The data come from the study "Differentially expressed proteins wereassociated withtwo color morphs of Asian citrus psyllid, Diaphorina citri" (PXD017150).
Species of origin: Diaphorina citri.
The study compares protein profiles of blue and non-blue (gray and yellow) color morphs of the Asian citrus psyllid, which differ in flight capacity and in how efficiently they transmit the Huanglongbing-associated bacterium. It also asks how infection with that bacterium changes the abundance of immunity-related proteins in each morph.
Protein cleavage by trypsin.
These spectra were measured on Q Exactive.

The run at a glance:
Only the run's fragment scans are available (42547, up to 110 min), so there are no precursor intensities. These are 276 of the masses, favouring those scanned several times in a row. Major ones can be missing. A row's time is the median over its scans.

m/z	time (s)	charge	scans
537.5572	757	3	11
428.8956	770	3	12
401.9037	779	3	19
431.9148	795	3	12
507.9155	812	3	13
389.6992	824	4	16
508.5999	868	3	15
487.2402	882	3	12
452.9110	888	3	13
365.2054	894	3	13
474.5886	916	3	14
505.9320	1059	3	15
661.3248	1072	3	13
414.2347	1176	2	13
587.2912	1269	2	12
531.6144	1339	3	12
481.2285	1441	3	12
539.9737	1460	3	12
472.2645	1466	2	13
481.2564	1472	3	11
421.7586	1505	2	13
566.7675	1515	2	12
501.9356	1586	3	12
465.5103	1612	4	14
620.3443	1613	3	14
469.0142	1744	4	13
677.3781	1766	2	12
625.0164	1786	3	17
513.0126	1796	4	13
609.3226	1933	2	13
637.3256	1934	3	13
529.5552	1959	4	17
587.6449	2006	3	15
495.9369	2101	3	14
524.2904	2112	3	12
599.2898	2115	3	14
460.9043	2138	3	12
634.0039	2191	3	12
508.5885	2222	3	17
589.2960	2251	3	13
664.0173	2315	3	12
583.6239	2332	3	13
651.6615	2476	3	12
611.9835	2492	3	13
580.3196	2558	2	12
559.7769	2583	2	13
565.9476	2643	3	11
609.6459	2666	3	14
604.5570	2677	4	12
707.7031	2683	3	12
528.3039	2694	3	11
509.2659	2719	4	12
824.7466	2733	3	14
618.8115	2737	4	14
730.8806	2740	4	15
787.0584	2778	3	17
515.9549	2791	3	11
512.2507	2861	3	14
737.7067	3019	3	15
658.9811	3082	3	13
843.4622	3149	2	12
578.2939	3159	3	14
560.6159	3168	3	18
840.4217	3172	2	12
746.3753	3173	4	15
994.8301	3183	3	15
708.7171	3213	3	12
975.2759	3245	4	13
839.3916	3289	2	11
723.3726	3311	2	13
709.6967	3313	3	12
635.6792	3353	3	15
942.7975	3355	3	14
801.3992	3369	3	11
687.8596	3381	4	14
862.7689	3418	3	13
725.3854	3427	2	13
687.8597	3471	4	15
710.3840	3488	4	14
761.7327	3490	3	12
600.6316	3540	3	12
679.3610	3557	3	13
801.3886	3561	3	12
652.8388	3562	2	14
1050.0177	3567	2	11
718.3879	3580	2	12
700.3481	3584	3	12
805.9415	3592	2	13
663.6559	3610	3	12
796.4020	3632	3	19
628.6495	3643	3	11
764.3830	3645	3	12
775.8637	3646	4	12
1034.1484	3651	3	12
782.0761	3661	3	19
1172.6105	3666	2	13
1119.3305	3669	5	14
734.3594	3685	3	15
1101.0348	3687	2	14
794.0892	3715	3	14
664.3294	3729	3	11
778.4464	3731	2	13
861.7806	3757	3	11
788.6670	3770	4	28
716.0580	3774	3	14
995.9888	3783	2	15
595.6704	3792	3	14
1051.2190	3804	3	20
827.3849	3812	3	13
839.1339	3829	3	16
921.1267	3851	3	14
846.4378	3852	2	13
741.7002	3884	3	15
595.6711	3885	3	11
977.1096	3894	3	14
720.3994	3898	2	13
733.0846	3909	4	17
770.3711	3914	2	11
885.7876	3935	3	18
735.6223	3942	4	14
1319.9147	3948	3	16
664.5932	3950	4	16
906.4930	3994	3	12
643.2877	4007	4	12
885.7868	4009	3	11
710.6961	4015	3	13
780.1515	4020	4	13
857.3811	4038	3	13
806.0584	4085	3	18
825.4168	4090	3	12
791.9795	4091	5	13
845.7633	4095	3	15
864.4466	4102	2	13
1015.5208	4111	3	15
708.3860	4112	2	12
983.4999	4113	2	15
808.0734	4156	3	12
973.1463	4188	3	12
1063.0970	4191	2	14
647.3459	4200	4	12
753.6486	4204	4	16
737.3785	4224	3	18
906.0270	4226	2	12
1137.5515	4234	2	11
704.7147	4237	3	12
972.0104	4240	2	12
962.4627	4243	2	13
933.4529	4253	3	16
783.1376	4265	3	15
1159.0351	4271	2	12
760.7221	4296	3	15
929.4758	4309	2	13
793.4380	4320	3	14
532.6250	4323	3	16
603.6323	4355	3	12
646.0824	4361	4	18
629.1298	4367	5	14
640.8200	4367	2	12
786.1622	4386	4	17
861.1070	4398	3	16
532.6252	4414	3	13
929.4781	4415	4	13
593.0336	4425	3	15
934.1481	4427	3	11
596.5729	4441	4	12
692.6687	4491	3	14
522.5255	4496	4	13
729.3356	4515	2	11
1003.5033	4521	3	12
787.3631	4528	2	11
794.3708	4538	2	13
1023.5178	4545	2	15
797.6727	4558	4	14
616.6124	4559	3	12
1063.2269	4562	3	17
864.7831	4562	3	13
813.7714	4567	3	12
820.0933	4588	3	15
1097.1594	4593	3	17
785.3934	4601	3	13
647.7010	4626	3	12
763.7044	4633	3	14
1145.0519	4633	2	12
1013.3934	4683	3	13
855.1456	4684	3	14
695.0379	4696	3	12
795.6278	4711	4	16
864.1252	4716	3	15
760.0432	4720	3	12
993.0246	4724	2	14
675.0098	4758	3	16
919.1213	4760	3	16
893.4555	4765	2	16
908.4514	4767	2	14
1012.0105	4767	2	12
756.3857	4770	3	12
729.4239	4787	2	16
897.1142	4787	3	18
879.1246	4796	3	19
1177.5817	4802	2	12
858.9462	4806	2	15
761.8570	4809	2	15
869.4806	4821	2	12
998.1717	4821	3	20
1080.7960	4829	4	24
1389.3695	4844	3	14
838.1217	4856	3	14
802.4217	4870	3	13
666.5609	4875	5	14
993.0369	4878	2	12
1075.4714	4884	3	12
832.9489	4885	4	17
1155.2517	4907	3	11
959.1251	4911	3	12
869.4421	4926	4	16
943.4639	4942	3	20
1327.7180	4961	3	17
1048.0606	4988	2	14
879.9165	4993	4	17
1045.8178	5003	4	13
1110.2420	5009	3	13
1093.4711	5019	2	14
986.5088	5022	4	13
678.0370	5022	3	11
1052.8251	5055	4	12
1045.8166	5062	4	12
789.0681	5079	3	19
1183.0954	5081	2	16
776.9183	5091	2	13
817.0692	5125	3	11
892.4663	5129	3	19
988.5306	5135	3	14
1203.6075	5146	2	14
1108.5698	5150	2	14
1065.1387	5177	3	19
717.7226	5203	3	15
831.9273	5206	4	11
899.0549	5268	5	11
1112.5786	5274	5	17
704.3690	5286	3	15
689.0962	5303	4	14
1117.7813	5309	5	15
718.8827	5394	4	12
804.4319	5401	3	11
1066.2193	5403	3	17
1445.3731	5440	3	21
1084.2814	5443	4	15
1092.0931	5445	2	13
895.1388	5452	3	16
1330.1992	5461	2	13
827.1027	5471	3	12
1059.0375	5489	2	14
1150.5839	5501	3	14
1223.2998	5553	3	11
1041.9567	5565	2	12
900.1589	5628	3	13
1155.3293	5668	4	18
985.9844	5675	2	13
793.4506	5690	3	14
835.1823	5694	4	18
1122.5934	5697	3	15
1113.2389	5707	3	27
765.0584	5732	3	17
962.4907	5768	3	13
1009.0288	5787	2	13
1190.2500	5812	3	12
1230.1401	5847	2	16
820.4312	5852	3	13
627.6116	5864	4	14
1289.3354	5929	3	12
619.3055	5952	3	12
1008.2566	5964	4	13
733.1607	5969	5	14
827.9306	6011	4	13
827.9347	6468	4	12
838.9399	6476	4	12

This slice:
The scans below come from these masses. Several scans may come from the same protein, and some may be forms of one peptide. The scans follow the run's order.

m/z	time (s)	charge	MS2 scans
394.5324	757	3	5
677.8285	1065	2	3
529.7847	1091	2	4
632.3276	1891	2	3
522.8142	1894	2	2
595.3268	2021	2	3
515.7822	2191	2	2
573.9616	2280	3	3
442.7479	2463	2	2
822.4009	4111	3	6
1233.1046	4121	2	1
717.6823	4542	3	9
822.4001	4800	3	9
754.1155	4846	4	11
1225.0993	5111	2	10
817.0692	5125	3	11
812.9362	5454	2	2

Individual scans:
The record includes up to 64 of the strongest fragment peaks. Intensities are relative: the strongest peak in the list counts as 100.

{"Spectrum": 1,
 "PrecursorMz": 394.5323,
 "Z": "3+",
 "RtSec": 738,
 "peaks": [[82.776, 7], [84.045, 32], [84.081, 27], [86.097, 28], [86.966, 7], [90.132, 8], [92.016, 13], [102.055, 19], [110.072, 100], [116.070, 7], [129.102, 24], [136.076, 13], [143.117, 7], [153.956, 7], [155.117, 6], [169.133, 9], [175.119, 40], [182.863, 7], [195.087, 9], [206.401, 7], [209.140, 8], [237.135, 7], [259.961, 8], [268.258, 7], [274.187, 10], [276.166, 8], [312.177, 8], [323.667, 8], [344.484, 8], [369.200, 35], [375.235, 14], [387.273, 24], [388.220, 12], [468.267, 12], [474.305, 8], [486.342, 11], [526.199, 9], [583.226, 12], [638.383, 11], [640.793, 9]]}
Matched peaks: 175.119 [y1+], 312.177 [y2+], 369.200 [y3+], 468.267 [y4+], 638.383 [y6+], 388.220 [y7++], 526.199 [b4-H2O+], 583.226 [b5-H2O+], 102.055 [a1+], 195.087 [int HG], 84.045 [imm E-H2O], 86.097 [imm L/I], 110.072 [imm H], 136.076 [imm Y]
Top candidate: ENYHGLVGHR - 99%
Source protein: protein disulfide-isomerase (LOC103509307, A0A3Q0IYI0)

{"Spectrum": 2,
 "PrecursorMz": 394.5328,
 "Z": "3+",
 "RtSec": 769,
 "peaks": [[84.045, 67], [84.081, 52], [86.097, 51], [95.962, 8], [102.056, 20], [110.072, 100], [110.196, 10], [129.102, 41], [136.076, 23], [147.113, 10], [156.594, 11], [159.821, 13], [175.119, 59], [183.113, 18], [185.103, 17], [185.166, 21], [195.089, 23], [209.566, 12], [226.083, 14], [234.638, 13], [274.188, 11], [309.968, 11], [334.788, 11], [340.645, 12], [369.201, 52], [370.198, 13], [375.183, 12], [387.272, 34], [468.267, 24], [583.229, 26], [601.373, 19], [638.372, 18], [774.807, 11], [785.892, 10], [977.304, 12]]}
The same precursor as scan 1. Recurring here: scan 1's y1+, y3+, y4+ and y6+.
Matched peaks: 175.119 [y1+], 156.594 [y2++], 369.201 [y3+], 185.103 [y3++], 468.267 [y4+], 234.638 [y4++], 638.372 [y6+], 226.083 [b2-H2O+], 583.229 [b5-H2O+], 102.056 [a1+], 195.089 [int HG], 84.045 [imm E-H2O], 86.097 [imm L/I], 110.072 [imm H], 136.076 [imm Y]
Top candidate: ENYHGLVGHR - 99%
Source protein: protein disulfide-isomerase (LOC103509307, A0A3Q0IYI0)

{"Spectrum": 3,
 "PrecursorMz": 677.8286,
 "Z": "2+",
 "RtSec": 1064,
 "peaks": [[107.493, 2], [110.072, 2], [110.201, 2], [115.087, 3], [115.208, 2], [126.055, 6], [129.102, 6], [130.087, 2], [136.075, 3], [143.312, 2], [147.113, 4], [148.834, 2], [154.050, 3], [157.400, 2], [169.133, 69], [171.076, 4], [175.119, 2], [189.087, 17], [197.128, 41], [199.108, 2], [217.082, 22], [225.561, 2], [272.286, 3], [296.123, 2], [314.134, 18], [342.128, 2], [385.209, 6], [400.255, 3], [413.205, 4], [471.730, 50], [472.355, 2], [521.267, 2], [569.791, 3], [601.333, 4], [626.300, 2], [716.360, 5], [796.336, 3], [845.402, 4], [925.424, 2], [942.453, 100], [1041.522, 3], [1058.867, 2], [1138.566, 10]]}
Matched peaks: 147.113 [y1+], 400.255 [y4+], 601.333 [y6+], 716.360 [y7+], 845.402 [y8+], 942.453 [y9+], 471.730 [y9++], 1041.522 [y10+], 521.267 [y10++], 1138.566 [y11+], 569.791 [y11++], 217.082 [b2+], 314.134 [b3+], 413.205 [b4+], 129.102 [y1-H2O+], 130.087 [y1-NH3+], 925.424 [y9-NH3+], 296.123 [b3-H2O+], 189.087 [a2+], 385.209 [a4+], 169.133 [int PV-CO], 197.128 [int PV], 342.128 [int PED]
Top candidate: SEPVPEDNSGPVK - 99%
Source protein: protein disulfide-isomerase (LOC103509307, A0A3Q0IYI0)

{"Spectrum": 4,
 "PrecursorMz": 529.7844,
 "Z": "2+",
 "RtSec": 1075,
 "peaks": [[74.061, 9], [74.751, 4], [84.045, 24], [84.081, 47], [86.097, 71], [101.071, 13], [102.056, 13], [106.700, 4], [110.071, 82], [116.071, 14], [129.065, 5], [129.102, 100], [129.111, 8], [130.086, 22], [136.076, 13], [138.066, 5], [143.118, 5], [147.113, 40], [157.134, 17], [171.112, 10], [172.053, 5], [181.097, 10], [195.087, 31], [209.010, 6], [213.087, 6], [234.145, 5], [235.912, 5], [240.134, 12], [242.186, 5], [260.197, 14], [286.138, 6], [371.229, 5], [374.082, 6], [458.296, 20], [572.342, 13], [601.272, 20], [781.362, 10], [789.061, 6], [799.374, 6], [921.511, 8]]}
Matched peaks: 147.113 [y1+], 260.197 [y2+], 458.296 [y4+], 921.511 [y9+], 195.087 [b2+], 601.272 [b6+], 799.374 [b8+], 129.102 [y1-H2O+], 130.086 [y1-NH3+], 242.186 [y2-H2O+], 781.362 [b8-H2O+], 74.061 [imm T], 84.081 [imm K-NH3], 86.097 [imm L/I], 110.071 [imm H], 136.076 [imm Y]
Top candidate: HGVSGYPTLK - 99%
Source protein: protein disulfide-isomerase (LOC103509307, A0A3Q0IYI0)

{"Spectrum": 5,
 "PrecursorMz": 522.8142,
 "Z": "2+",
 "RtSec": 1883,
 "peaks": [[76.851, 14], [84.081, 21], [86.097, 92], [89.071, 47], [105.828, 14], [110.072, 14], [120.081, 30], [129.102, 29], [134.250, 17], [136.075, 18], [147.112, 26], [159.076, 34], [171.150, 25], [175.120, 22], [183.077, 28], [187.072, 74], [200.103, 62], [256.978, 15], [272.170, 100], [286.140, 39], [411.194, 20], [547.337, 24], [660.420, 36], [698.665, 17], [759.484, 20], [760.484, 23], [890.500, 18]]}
Matched peaks: 147.112 [y1+], 547.337 [y4+], 660.420 [y5+], 759.484 [y6+], 187.072 [b2+], 286.140 [b3+], 129.102 [y1-H2O+], 159.076 [a2+], 84.081 [imm K-NH3], 86.097 [imm L/I], 120.081 [imm F]
Top candidate: DAVVLFRPK - 99%
Source protein: protein disulfide-isomerase (LOC103509307, A0A3Q0IYI0)

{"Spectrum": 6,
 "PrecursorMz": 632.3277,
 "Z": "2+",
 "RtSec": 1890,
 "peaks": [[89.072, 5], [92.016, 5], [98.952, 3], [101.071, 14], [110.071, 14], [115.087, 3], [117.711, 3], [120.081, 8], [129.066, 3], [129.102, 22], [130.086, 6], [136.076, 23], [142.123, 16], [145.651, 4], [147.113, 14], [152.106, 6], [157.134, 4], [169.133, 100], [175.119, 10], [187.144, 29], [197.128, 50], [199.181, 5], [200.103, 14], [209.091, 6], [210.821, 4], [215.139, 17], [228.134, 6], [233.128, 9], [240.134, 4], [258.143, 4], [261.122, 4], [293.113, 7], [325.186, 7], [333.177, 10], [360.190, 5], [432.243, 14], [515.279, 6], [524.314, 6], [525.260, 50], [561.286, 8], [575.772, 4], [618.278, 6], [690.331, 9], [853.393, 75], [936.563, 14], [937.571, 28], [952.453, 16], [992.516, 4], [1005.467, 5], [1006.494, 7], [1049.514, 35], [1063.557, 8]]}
Matched peaks: 147.113 [y1+], 333.177 [y3+], 432.243 [y4+], 561.286 [y5+], 690.331 [y6+], 853.393 [y7+], 952.453 [y8+], 1049.514 [y9+], 525.260 [y9++], 215.139 [b2+], 129.102 [y1-H2O+], 130.086 [y1-NH3+], 258.143 [y2-H2O+], 197.128 [b2-H2O+], 187.144 [a2+], 293.113 [int YE], 360.190 [int PVY], 618.278 [int PVYEE], 136.076 [imm Y]
Top candidate: LTPVYEEVGEK - 99%
Source protein: protein disulfide-isomerase (LOC103509307, A0A3Q0IYI0)

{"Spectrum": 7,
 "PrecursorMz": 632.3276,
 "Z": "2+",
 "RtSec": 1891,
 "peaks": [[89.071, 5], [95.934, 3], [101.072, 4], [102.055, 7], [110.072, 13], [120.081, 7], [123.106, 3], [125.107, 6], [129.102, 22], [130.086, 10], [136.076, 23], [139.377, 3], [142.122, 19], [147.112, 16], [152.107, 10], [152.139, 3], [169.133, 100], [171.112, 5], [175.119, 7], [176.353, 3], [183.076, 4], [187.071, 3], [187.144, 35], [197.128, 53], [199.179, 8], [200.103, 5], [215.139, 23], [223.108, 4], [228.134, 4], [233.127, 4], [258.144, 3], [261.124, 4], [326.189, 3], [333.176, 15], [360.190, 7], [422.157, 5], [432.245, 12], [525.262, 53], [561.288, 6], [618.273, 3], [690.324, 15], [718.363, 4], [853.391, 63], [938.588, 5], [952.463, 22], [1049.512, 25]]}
Same precursor as scan 6 and at about the same time. Shared peaks include that scan's y3+, y4+, y5+, y6+, y7+, y8+, y9+ and y9++.
Matched peaks: 147.112 [y1+], 333.176 [y3+], 432.245 [y4+], 561.288 [y5+], 690.324 [y6+], 853.391 [y7+], 952.463 [y8+], 1049.512 [y9+], 525.262 [y9++], 215.139 [b2+], 129.102 [y1-H2O+], 130.086 [y1-NH3+], 258.144 [y2-H2O+], 197.128 [b2-H2O+], 187.144 [a2+], 187.071 [int GE], 360.190 [int PVY], 422.157 [int YEE], 618.273 [int PVYEE], 102.055 [imm E], 136.076 [imm Y]
Top candidate: LTPVYEEVGEK - 99%
Source protein: protein disulfide-isomerase (LOC103509307, A0A3Q0IYI0)

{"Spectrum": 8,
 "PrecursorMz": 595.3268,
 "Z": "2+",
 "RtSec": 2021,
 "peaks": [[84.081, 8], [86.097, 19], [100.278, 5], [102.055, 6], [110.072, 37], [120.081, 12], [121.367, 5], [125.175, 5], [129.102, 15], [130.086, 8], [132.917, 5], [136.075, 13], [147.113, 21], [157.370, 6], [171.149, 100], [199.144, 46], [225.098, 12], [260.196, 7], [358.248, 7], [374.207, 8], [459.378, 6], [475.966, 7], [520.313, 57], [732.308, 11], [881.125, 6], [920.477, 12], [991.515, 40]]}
Matched peaks: 147.113 [y1+], 260.196 [y2+], 520.313 [y4+], 920.477 [y8+], 991.515 [y9+], 199.144 [b2+], 129.102 [y1-H2O+], 130.086 [y1-NH3+], 171.149 [a2+], 374.207 [int PYI], 84.081 [imm K-NH3], 86.097 [imm L/I], 102.055 [imm E], 136.075 [imm Y]
Top candidate: VVAGEVDPYIK - 99%
Source protein: protein disulfide-isomerase (LOC103509307, A0A3Q0IYI0)

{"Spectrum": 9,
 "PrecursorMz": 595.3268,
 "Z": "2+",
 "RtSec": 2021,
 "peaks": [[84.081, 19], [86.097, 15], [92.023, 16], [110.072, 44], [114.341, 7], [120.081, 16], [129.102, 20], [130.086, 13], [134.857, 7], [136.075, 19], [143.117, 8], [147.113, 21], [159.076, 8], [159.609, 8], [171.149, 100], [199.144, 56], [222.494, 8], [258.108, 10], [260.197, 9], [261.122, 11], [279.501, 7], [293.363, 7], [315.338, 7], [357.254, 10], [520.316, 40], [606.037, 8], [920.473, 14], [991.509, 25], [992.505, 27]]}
Same precursor as scan 8 and at about the same time. Shared peaks include scan 8's b2+, y1+, y2+, y4+, y8+ and y9+.
Matched peaks: 147.113 [y1+], 260.197 [y2+], 520.316 [y4+], 920.473 [y8+], 991.509 [y9+], 199.144 [b2+], 129.102 [y1-H2O+], 130.086 [y1-NH3+], 171.149 [a2+], 258.108 [int AGE], 261.122 [int PY], 84.081 [imm K-NH3], 86.097 [imm L/I], 136.075 [imm Y], 992.505 [y9+ M+1]
Top candidate: VVAGEVDPYIK - 99%
Source protein: protein disulfide-isomerase (LOC103509307, A0A3Q0IYI0)

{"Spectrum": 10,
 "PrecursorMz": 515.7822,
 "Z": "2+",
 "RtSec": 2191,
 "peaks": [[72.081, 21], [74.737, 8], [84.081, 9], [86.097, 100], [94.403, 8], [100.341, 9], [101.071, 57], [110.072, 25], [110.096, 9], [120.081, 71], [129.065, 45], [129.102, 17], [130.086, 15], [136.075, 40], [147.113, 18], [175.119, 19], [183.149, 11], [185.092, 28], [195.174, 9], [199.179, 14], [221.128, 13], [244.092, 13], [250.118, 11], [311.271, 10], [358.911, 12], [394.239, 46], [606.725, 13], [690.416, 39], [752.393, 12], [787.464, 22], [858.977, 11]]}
Matched peaks: 147.113 [y1+], 690.416 [y6+], 787.464 [y7+], 394.239 [y7++], 129.065 [b2+], 244.092 [b3+], 129.102 [y1-H2O+], 130.086 [y1-NH3+], 101.071 [a2+], 72.081 [imm V], 84.081 [imm K-NH3], 86.097 [imm L/I], 120.081 [imm F]
Top candidate: GADPPISFVK - 75%
Source protein: protein disulfide-isomerase (LOC103509307, A0A3Q0IYI0), if the peptide is right

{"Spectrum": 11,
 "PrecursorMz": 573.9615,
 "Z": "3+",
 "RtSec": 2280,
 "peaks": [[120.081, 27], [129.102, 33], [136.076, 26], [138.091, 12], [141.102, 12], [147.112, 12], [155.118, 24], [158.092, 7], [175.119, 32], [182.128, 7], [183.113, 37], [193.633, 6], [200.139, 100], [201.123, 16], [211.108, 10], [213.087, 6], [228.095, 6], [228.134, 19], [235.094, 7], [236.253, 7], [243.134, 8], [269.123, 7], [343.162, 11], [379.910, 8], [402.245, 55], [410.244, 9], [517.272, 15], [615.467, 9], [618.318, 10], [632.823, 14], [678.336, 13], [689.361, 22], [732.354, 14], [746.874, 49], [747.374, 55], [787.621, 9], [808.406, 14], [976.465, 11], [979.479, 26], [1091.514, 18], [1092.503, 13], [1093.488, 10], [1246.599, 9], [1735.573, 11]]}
Matched peaks: no ion series assigned
Top candidate: unassigned

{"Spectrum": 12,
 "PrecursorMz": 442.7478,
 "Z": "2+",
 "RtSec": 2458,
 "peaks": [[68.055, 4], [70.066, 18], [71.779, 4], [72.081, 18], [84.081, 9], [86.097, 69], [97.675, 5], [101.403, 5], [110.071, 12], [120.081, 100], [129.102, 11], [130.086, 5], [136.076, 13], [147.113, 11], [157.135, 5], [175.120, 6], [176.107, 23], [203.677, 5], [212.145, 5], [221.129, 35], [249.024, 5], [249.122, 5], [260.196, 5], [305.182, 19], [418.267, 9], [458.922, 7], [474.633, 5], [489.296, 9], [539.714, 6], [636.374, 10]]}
Matched peaks: 147.113 [y1+], 305.182 [y3+], 418.267 [y4+], 489.296 [y5+], 636.374 [y6+], 249.122 [b2+], 129.102 [y1-H2O+], 130.086 [y1-NH3+], 221.129 [a2+], 84.081 [imm K-NH3], 86.097 [imm L/I], 120.081 [imm F]
Top candidate: FTFAISAK - 99%
Source protein: protein disulfide-isomerase (LOC103509307, A0A3Q0IYI0)

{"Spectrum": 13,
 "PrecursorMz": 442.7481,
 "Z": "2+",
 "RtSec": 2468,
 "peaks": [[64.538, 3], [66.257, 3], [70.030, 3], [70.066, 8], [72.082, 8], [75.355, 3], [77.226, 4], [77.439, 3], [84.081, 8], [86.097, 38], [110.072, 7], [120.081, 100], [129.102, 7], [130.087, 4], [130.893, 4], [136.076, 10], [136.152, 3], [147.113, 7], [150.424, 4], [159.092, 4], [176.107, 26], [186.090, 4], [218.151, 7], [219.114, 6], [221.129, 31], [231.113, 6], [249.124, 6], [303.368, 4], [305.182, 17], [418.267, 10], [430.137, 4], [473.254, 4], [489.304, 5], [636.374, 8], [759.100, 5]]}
The same precursor as scan 12 and at about the same time. Shared peaks include scan 12's b2+, y1+, y3+, y4+, y5+ and y6+.
Matched peaks: 147.113 [y1+], 218.151 [y2+], 305.182 [y3+], 418.267 [y4+], 489.304 [y5+], 636.374 [y6+], 249.124 [b2+], 129.102 [y1-H2O+], 130.087 [y1-NH3+], 231.113 [b2-H2O+], 221.129 [a2+], 219.114 [int FA], 84.081 [imm K-NH3], 86.097 [imm L/I], 120.081 [imm F]
Top candidate: FTFAISAK - 99%
Source protein: protein disulfide-isomerase (LOC103509307, A0A3Q0IYI0)

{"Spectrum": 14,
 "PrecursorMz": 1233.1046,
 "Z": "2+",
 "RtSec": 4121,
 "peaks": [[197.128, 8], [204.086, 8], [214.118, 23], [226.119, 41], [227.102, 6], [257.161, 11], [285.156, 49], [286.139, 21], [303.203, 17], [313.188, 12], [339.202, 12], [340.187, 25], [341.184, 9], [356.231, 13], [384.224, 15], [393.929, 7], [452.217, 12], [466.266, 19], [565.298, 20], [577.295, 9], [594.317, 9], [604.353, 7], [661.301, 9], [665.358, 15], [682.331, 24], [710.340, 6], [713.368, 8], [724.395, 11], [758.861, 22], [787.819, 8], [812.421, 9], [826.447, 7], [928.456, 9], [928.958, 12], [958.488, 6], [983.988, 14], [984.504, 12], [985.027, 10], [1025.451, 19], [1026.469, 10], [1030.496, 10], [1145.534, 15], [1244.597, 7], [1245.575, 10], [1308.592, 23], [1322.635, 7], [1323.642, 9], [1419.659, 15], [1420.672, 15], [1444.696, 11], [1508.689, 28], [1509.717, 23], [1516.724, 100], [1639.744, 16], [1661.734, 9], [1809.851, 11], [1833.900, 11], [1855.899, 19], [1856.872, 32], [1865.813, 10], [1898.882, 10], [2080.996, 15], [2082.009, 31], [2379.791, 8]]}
Matched peaks: 303.203 [y3+], 466.266 [y4+], 594.317 [y5+], 665.358 [y6+], 812.421 [y7+], 1030.496 [y9+], 1145.534 [y10+], 1308.592 [y11+], 1508.689 [y13+], 1639.744 [y14+], 1809.851 [y16+], 2082.009 [y19+], 214.118 [b3+], 285.156 [b4+], 384.224 [b5+], 713.368 [b9+], 826.447 [b10+], 577.295 [y5-NH3+], 1244.597 [y11-CH4SO+], 257.161 [a4+], 356.231 [a5+], 313.188 [int AAAV]
Top candidate: AAAAVGQSGLMSLYDAM[+15.9949]FAQYGVK - 90%
Source protein: Delta-1-pyrroline-5-carboxylate synthase-like (LOC103523354, A0A1S3DRZ0)

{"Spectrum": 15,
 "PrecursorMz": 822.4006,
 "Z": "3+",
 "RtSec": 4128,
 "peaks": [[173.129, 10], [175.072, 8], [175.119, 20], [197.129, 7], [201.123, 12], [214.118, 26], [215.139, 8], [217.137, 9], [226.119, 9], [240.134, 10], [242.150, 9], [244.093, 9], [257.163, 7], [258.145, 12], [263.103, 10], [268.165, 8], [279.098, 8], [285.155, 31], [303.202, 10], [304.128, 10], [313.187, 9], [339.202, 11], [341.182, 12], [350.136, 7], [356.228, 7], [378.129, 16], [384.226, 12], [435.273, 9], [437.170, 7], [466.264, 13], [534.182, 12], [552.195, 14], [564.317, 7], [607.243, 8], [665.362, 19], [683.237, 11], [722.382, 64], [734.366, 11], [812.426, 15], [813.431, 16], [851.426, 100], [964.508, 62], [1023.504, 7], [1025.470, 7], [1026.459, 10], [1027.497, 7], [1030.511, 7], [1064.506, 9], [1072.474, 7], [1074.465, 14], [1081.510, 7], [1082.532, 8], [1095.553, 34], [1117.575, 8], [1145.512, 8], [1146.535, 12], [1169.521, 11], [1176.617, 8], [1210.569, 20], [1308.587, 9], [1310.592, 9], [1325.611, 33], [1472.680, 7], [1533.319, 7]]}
The same neutral mass as scan 14, in a different charge state and at about the same time. The peaks in common include that scan's b4+, b5+, y3+, y4+, y6+, y7+, y9+ and y11+.
Matched peaks: 303.202 [y3+], 466.264 [y4+], 665.362 [y6+], 812.426 [y7+], 1030.511 [y9+], 1308.587 [y11+], 214.118 [b3+], 285.155 [b4+], 384.226 [b5+], 356.228 [a5+]
Top candidate: AAAAVGQSGLMSLYDAM[+15.9949]FAQYGVK - 90%
Source protein: Delta-1-pyrroline-5-carboxylate synthase-like (LOC103523354, A0A1S3DRZ0)

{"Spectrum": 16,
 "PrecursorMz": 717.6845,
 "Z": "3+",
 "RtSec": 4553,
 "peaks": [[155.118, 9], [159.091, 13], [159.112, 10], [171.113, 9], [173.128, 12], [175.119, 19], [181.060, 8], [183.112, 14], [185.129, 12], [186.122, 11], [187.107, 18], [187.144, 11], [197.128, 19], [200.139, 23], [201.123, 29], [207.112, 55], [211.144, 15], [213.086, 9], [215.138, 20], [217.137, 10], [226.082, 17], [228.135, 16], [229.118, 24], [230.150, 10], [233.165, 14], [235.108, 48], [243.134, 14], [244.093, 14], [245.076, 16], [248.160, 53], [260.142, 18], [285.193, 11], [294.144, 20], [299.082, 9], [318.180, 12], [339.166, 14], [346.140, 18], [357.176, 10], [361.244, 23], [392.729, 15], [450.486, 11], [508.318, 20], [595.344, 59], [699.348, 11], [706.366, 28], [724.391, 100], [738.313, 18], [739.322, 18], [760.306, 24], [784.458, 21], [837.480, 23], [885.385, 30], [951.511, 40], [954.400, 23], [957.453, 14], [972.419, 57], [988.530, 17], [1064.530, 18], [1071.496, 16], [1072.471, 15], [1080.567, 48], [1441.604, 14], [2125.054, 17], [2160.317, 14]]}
Matched peaks: 248.160 [y2+], 361.244 [y3+], 508.318 [y4+], 595.344 [y5+], 724.391 [y6+], 837.480 [y7+], 951.511 [y8+], 1080.567 [y9+], 235.108 [b2+], 738.313 [b6+], 885.385 [b7+], 972.419 [b8+], 1071.496 [b9+], 230.150 [y2-H2O+], 706.366 [y6-H2O+], 954.400 [b8-H2O+], 207.112 [a2+], 159.112 [int SV-CO], 187.107 [int SV], 187.144 [int LT-CO], 197.128 [int LT-H2O], 200.139 [int NL-CO], 201.123 [int VE-CO], 215.138 [int LT], 226.082 [int EN-H2O], 228.135 [int NL], 229.118 [int VE], 243.134 [int LE], 244.093 [int EN], 245.076 [int DE], 260.142 [int MK], 339.166 [int ENL-H2O], 357.176 [int ENL]
Top candidate: YAMKDEFSVENLESFLTK - 99%
Source protein: protein disulfide-isomerase (LOC103509307, A0A3Q0IYI0)

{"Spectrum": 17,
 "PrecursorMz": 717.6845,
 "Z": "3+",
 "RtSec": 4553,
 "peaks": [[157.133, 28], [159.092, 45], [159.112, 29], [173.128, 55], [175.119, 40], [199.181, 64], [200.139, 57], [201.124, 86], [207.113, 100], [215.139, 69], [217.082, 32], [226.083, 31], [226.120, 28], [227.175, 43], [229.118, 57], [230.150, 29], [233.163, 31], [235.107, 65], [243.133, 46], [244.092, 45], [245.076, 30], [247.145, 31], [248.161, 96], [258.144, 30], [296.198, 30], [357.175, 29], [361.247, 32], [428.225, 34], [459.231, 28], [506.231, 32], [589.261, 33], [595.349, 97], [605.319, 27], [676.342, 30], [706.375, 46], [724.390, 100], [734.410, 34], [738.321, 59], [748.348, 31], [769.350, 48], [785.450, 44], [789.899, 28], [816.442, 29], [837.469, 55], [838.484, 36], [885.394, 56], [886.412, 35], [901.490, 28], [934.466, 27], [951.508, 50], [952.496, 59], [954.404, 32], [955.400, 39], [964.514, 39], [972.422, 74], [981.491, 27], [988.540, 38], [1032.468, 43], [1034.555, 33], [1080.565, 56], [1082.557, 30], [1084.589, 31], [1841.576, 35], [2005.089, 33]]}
Same precursor as scan 16 and at about the same time. Shared peaks include scan 16's b8+, y2+, y3+, y5+, y6+, y7+, y8+ and y9+.
Matched peaks: 248.161 [y2+], 361.247 [y3+], 595.349 [y5+], 724.390 [y6+], 837.469 [y7+], 951.508 [y8+], 1080.565 [y9+], 235.107 [b2+], 738.321 [b6+], 885.394 [b7+], 972.422 [b8+], 230.150 [y2-H2O+], 706.375 [y6-H2O+], 954.404 [b8-H2O+], 955.400 [b8-NH3+], 207.113 [a2+]
Top candidate: YAMKDEFSVENLESFLTK - 99%
Source protein: protein disulfide-isomerase (LOC103509307, A0A3Q0IYI0)

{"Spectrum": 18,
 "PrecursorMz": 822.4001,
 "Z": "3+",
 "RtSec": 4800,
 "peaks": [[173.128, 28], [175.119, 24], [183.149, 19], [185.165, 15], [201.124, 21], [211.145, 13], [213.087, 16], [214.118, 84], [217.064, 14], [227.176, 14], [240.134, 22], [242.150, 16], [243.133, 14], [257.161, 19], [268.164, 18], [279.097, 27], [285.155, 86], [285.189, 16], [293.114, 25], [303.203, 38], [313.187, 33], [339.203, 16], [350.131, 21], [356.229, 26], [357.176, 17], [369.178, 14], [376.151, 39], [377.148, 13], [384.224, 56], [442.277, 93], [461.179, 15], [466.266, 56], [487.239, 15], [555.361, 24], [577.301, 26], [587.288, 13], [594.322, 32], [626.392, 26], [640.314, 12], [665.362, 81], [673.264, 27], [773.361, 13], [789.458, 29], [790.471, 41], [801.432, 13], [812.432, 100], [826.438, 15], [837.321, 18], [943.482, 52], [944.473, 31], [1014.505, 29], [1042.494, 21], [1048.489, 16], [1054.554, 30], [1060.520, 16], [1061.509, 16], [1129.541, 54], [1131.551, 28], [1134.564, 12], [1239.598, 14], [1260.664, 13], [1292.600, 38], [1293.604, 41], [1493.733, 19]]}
Same precursor as scan 15, but 11 min later. A modification may sit on another residue here, which would move the fragments between the two sites. The peaks in common include that scan's b3+, b4+, b5+, y3+, y4+, y6+ and y7+.
Matched peaks: 303.203 [y3+], 466.266 [y4+], 594.322 [y5+], 665.362 [y6+], 812.432 [y7+], 943.482 [y8+], 1014.505 [y9+], 1129.541 [y10+], 1292.600 [y11+], 214.118 [b3+], 285.155 [b4+], 384.224 [b5+], 826.438 [b10+], 1060.520 [b12+], 577.301 [y5-NH3+], 1042.494 [b12-H2O+], 257.161 [a4+], 356.229 [a5+], 173.128 [int SL-CO], 201.124 [int SL], 242.150 [int AAV], 279.097 [int YD], 313.187 [int AAAV], 1293.604 [y11+ M+1]
Top candidate: AAAAVGQSGLM[+15.9949]SLYDAMFAQYGVK - 99%
Source protein: Delta-1-pyrroline-5-carboxylate synthase-like (LOC103523354, A0A1S3DRZ0)

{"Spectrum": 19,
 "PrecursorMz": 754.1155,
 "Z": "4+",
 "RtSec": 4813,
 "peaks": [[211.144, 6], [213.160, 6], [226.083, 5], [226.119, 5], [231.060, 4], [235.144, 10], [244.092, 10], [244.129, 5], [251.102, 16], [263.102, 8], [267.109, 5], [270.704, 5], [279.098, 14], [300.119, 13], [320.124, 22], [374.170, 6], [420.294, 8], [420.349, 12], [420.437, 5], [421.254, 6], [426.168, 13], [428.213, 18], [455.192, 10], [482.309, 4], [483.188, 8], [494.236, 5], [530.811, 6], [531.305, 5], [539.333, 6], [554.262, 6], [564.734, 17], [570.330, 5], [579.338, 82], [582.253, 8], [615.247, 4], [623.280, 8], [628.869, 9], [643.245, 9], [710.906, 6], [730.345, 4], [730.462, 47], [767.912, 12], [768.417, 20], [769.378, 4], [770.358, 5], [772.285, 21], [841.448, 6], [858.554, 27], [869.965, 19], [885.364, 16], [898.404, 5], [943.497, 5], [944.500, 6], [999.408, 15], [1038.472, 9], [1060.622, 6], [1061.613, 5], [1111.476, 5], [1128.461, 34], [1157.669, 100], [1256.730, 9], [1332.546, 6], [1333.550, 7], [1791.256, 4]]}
Matched peaks: 421.254 [y3+], 730.462 [y6+], 858.554 [y7+], 1060.622 [y9+], 530.811 [y9++], 1157.669 [y10+], 579.338 [y10++], 1256.730 [y11+], 628.869 [y11++], 767.912 [y13++], 841.448 [y14++], 869.965 [y15++], 943.497 [y16++], 231.060 [b2+], 643.245 [b5+], 772.285 [b6+], 885.364 [b7+], 999.408 [b8+], 1128.461 [b9+], 564.734 [b9++], 1332.546 [b11+], 570.330 [y10-H2O++], 615.247 [a5+], 211.144 [int PL], 213.160 [int LV], 226.083 [int NE-H2O], 244.092 [int NE], 244.129 [int DK], 251.102 [int DY-CO], 263.102 [int DF], 267.109 [int HE], 279.098 [int DY], 300.119 [int PSD], 320.124 [int GFD], 426.168 [int FDY], 428.213 [int PSDK], 483.188 [int GFDY], 494.236 [int HELN], 768.417 [y13++ M+1], 1333.550 [b11+ M+1]
Top candidate: DDFQHELNEFGFDYVPSDKPLVFVR - 99%
Source protein: protein disulfide-isomerase (LOC103509307, A0A3Q0IYI0)

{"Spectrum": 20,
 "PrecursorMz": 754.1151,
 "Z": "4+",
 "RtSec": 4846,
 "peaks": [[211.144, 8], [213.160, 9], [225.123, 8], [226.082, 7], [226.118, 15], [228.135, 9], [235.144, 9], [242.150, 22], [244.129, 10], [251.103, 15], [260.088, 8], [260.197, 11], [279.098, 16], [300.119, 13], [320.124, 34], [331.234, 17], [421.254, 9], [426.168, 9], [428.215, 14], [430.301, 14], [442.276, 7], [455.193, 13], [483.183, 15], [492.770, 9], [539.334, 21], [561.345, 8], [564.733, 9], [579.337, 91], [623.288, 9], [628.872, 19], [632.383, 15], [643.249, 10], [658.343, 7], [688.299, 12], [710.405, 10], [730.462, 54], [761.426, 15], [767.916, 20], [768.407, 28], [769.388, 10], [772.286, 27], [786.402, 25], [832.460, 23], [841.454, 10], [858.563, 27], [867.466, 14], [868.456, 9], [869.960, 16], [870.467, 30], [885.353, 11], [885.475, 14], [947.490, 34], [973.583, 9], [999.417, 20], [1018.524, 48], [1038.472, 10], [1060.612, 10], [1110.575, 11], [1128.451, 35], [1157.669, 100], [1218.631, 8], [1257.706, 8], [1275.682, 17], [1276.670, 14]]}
The same precursor as scan 19. The peaks in common include that scan's y7+, y9+, y10+, y10++, y11++, y13++, y14++ and y15++.
Matched peaks: 421.254 [y3+], 730.462 [y6+], 858.563 [y7+], 973.583 [y8+], 1060.612 [y9+], 1157.669 [y10+], 579.337 [y10++], 628.872 [y11++], 710.405 [y12++], 767.916 [y13++], 841.454 [y14++], 869.960 [y15++], 643.249 [b5+], 772.286 [b6+], 999.417 [b8+], 1128.451 [b9+], 564.733 [b9++], 211.144 [int PL], 213.160 [int LV], 228.135 [int LN], 244.129 [int DK], 251.103 [int DY-CO], 279.098 [int DY], 300.119 [int PSD], 320.124 [int GFD], 426.168 [int FDY], 428.215 [int PSDK], 870.467 [y15++ M+1]
Top candidate: DDFQHELNEFGFDYVPSDKPLVFVR - 99%
Source protein: protein disulfide-isomerase (LOC103509307, A0A3Q0IYI0)
Probably co-isolated: LQTSEVAGVVGSLADAEAMVALK, 3+, precursor 753.74. Ions: 242.150 [b2+], 260.197 [y2+], 331.234 [y3+], 430.301 [y4+], 561.345 [y5+], 632.383 [y6+], 658.343 [b6+], 761.426 [y7+], 786.402 [b8+], 832.460 [y8+], 947.490 [y9+], 1018.524 [y10+], 1218.631 [y12+]

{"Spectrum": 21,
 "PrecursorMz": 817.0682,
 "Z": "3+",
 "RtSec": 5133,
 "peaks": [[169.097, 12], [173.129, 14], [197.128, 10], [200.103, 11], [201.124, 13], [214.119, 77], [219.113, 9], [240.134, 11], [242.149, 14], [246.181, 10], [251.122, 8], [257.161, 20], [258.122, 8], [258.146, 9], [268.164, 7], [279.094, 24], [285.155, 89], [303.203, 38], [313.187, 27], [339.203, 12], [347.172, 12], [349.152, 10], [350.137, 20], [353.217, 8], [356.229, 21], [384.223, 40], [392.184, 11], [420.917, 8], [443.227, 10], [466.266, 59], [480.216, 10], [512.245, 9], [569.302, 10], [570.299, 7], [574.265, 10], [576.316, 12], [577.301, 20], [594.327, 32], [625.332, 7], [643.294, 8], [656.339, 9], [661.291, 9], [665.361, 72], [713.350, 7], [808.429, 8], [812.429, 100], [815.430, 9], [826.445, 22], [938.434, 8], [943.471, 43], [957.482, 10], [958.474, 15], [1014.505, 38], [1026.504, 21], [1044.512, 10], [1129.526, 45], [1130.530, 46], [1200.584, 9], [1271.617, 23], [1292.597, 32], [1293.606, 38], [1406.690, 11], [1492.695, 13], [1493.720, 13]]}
Against scan 18, the neutral mass is about 16.00 Da lighter. Recurring here: that scan's y4+, y5+, y6+, y7+, y8+, y9+, y10+ and y11+. Shifted by that mass: scan 18's b12+ to 1044.512.
Matched peaks: 246.181 [y2+], 303.203 [y3+], 466.266 [y4+], 594.327 [y5+], 665.361 [y6+], 812.429 [y7+], 943.471 [y8+], 1014.505 [y9+], 1129.526 [y10+], 1292.597 [y11+], 214.119 [b3+], 285.155 [b4+], 384.223 [b5+], 569.302 [b7+], 656.339 [b8+], 713.350 [b9+], 826.445 [b10+], 957.482 [b11+], 1044.512 [b12+], 577.301 [y5-NH3+], 808.429 [b10-H2O+], 1026.504 [b12-H2O+], 257.161 [a4+], 356.229 [a5+], 173.129 [int SL-CO], 200.103 [int AQ], 201.124 [int SL], 219.113 [int FA], 240.134 [int SGL-H2O], 242.149 [int AAV], 258.146 [int SGL], 313.187 [int AAAV], 347.172 [int FAQ], 349.152 [int QYG], 350.137 [int YDA], 392.184 [int LYD], 1130.530 [y10+ M+1], 1293.606 [y11+ M+1]
Top candidate: AAAAVGQSGLMSLYDAMFAQYGVK - 99%
Source protein: Delta-1-pyrroline-5-carboxylate synthase-like (LOC103523354, A0A1S3DRZ0)

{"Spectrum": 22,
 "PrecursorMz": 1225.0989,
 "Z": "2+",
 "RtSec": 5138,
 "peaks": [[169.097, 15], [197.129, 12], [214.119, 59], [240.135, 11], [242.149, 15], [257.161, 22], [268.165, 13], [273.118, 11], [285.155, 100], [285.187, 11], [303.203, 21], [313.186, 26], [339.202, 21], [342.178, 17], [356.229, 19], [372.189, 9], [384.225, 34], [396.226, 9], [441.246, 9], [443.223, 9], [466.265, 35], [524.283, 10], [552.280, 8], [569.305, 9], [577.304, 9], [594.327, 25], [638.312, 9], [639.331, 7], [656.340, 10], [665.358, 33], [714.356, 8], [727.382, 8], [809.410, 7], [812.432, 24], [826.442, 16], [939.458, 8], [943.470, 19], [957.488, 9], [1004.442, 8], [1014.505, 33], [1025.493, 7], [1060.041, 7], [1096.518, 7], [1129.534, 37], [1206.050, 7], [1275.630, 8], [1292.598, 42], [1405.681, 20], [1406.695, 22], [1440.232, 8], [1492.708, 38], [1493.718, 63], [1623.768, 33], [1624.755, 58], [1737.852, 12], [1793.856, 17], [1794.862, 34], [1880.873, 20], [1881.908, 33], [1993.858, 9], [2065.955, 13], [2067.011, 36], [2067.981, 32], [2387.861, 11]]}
Same neutral mass as scan 21, at another charge and at about the same time. Recurring here: scan 21's y4+, y5+, y6+, y7+, y8+, y9+, y10+ and y11+.
Matched peaks: 303.203 [y3+], 466.265 [y4+], 594.327 [y5+], 665.358 [y6+], 812.432 [y7+], 943.470 [y8+], 1014.505 [y9+], 1129.534 [y10+], 1292.598 [y11+], 1405.681 [y12+], 1492.708 [y13+], 1623.768 [y14+], 1793.856 [y16+], 1880.873 [y17+], 2065.955 [y19+], 214.119 [b3+], 285.155 [b4+], 384.225 [b5+], 441.246 [b6+], 569.305 [b7+], 656.340 [b8+], 826.442 [b10+], 957.488 [b11+], 577.304 [y5-NH3+], 552.280 [b7-NH3+], 809.410 [b10-NH3+], 939.458 [b11-H2O+], 257.161 [a4+], 356.229 [a5+], 242.149 [int AAV], 273.118 [int GQS], 313.186 [int AAAV], 372.189 [int VGQS], 1406.695 [y12+ M+1], 1493.718 [y13+ M+1], 1794.862 [y16+ M+1]
Top candidate: AAAAVGQSGLMSLYDAMFAQYGVK - 99%
Source protein: Delta-1-pyrroline-5-carboxylate synthase-like (LOC103523354, A0A1S3DRZ0)

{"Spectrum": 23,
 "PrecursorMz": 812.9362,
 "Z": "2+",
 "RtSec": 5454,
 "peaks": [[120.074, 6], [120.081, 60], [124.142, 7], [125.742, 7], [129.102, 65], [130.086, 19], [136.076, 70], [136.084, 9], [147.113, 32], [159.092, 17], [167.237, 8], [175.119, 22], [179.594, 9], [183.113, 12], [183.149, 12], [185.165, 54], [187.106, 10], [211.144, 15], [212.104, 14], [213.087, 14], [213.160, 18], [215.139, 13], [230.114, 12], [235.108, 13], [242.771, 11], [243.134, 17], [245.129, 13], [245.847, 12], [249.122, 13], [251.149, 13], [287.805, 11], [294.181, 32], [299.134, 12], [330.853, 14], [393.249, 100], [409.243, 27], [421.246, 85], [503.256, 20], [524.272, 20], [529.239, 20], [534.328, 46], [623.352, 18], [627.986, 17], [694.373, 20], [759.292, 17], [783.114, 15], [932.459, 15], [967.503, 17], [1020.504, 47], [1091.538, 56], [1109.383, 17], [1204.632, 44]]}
Matched peaks: 147.113 [y1+], 409.243 [y3+], 524.272 [y4+], 694.373 [y6+], 1020.504 [y8+], 1091.538 [y9+], 1204.632 [y10+], 421.246 [b4+], 534.328 [b5+], 129.102 [y1-H2O+], 130.086 [y1-NH3+], 294.181 [a3+], 393.249 [a4+], 136.076 [imm Y]
Top candidate: [-17.0265]-QPLVIAYYAVDYVK - 99%
Source protein: protein disulfide-isomerase (LOC103509307, A0A3Q0IYI0)

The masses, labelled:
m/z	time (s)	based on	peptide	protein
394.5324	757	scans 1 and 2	ENYHGLVGHR	protein disulfide-isomerase (A0A3Q0IYI0)
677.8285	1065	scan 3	SEPVPEDNSGPVK	protein disulfide-isomerase (A0A3Q0IYI0)
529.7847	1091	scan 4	HGVSGYPTLK	protein disulfide-isomerase (A0A3Q0IYI0)
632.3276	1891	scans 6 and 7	LTPVYEEVGEK	protein disulfide-isomerase (A0A3Q0IYI0)
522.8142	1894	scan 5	DAVVLFRPK	protein disulfide-isomerase (A0A3Q0IYI0)
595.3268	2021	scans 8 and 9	VVAGEVDPYIK	protein disulfide-isomerase (A0A3Q0IYI0)
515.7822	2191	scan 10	GADPPISFVK (uncertain)	protein disulfide-isomerase (A0A3Q0IYI0), if the peptide is right
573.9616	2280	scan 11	unknown	-
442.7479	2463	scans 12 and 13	FTFAISAK	protein disulfide-isomerase (A0A3Q0IYI0)
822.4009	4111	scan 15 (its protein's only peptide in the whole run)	AAAAVGQSGLMSLYDAM[+15.9949]FAQYGVK	Delta-1-pyrroline-5-carboxylate synthase-like (A0A1S3DRZ0) (rests on one peptide)
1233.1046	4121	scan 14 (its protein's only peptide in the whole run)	AAAAVGQSGLMSLYDAM[+15.9949]FAQYGVK	Delta-1-pyrroline-5-carboxylate synthase-like (A0A1S3DRZ0) (rests on one peptide)
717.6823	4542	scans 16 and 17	YAMKDEFSVENLESFLTK	protein disulfide-isomerase (A0A3Q0IYI0)
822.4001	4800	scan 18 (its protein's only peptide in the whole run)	AAAAVGQSGLM[+15.9949]SLYDAMFAQYGVK	Delta-1-pyrroline-5-carboxylate synthase-like (A0A1S3DRZ0) (rests on one peptide)
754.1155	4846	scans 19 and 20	DDFQHELNEFGFDYVPSDKPLVFVR	protein disulfide-isomerase (A0A3Q0IYI0)
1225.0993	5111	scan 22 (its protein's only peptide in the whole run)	AAAAVGQSGLMSLYDAMFAQYGVK	Delta-1-pyrroline-5-carboxylate synthase-like (A0A1S3DRZ0) (rests on one peptide)
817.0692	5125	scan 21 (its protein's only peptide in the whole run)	AAAAVGQSGLMSLYDAMFAQYGVK	Delta-1-pyrroline-5-carboxylate synthase-like (A0A1S3DRZ0) (rests on one peptide)
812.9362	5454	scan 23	[-17.0265]-QPLVIAYYAVDYVK	protein disulfide-isomerase (A0A3Q0IYI0)

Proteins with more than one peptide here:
- Scans 1, 2, 3, 4, 5, 6, 7, 8, 9, 12, 13, 16, 17, 19, 20 and 23: 10 peptides of protein disulfide-isomerase (LOC103509307, A0A3Q0IYI0). These scans cover residues 91-100, 118-126, 155-164, 174-187, 210-242, 249-290 and 323-333 of its 338 residues. Scan 10 may belong here too.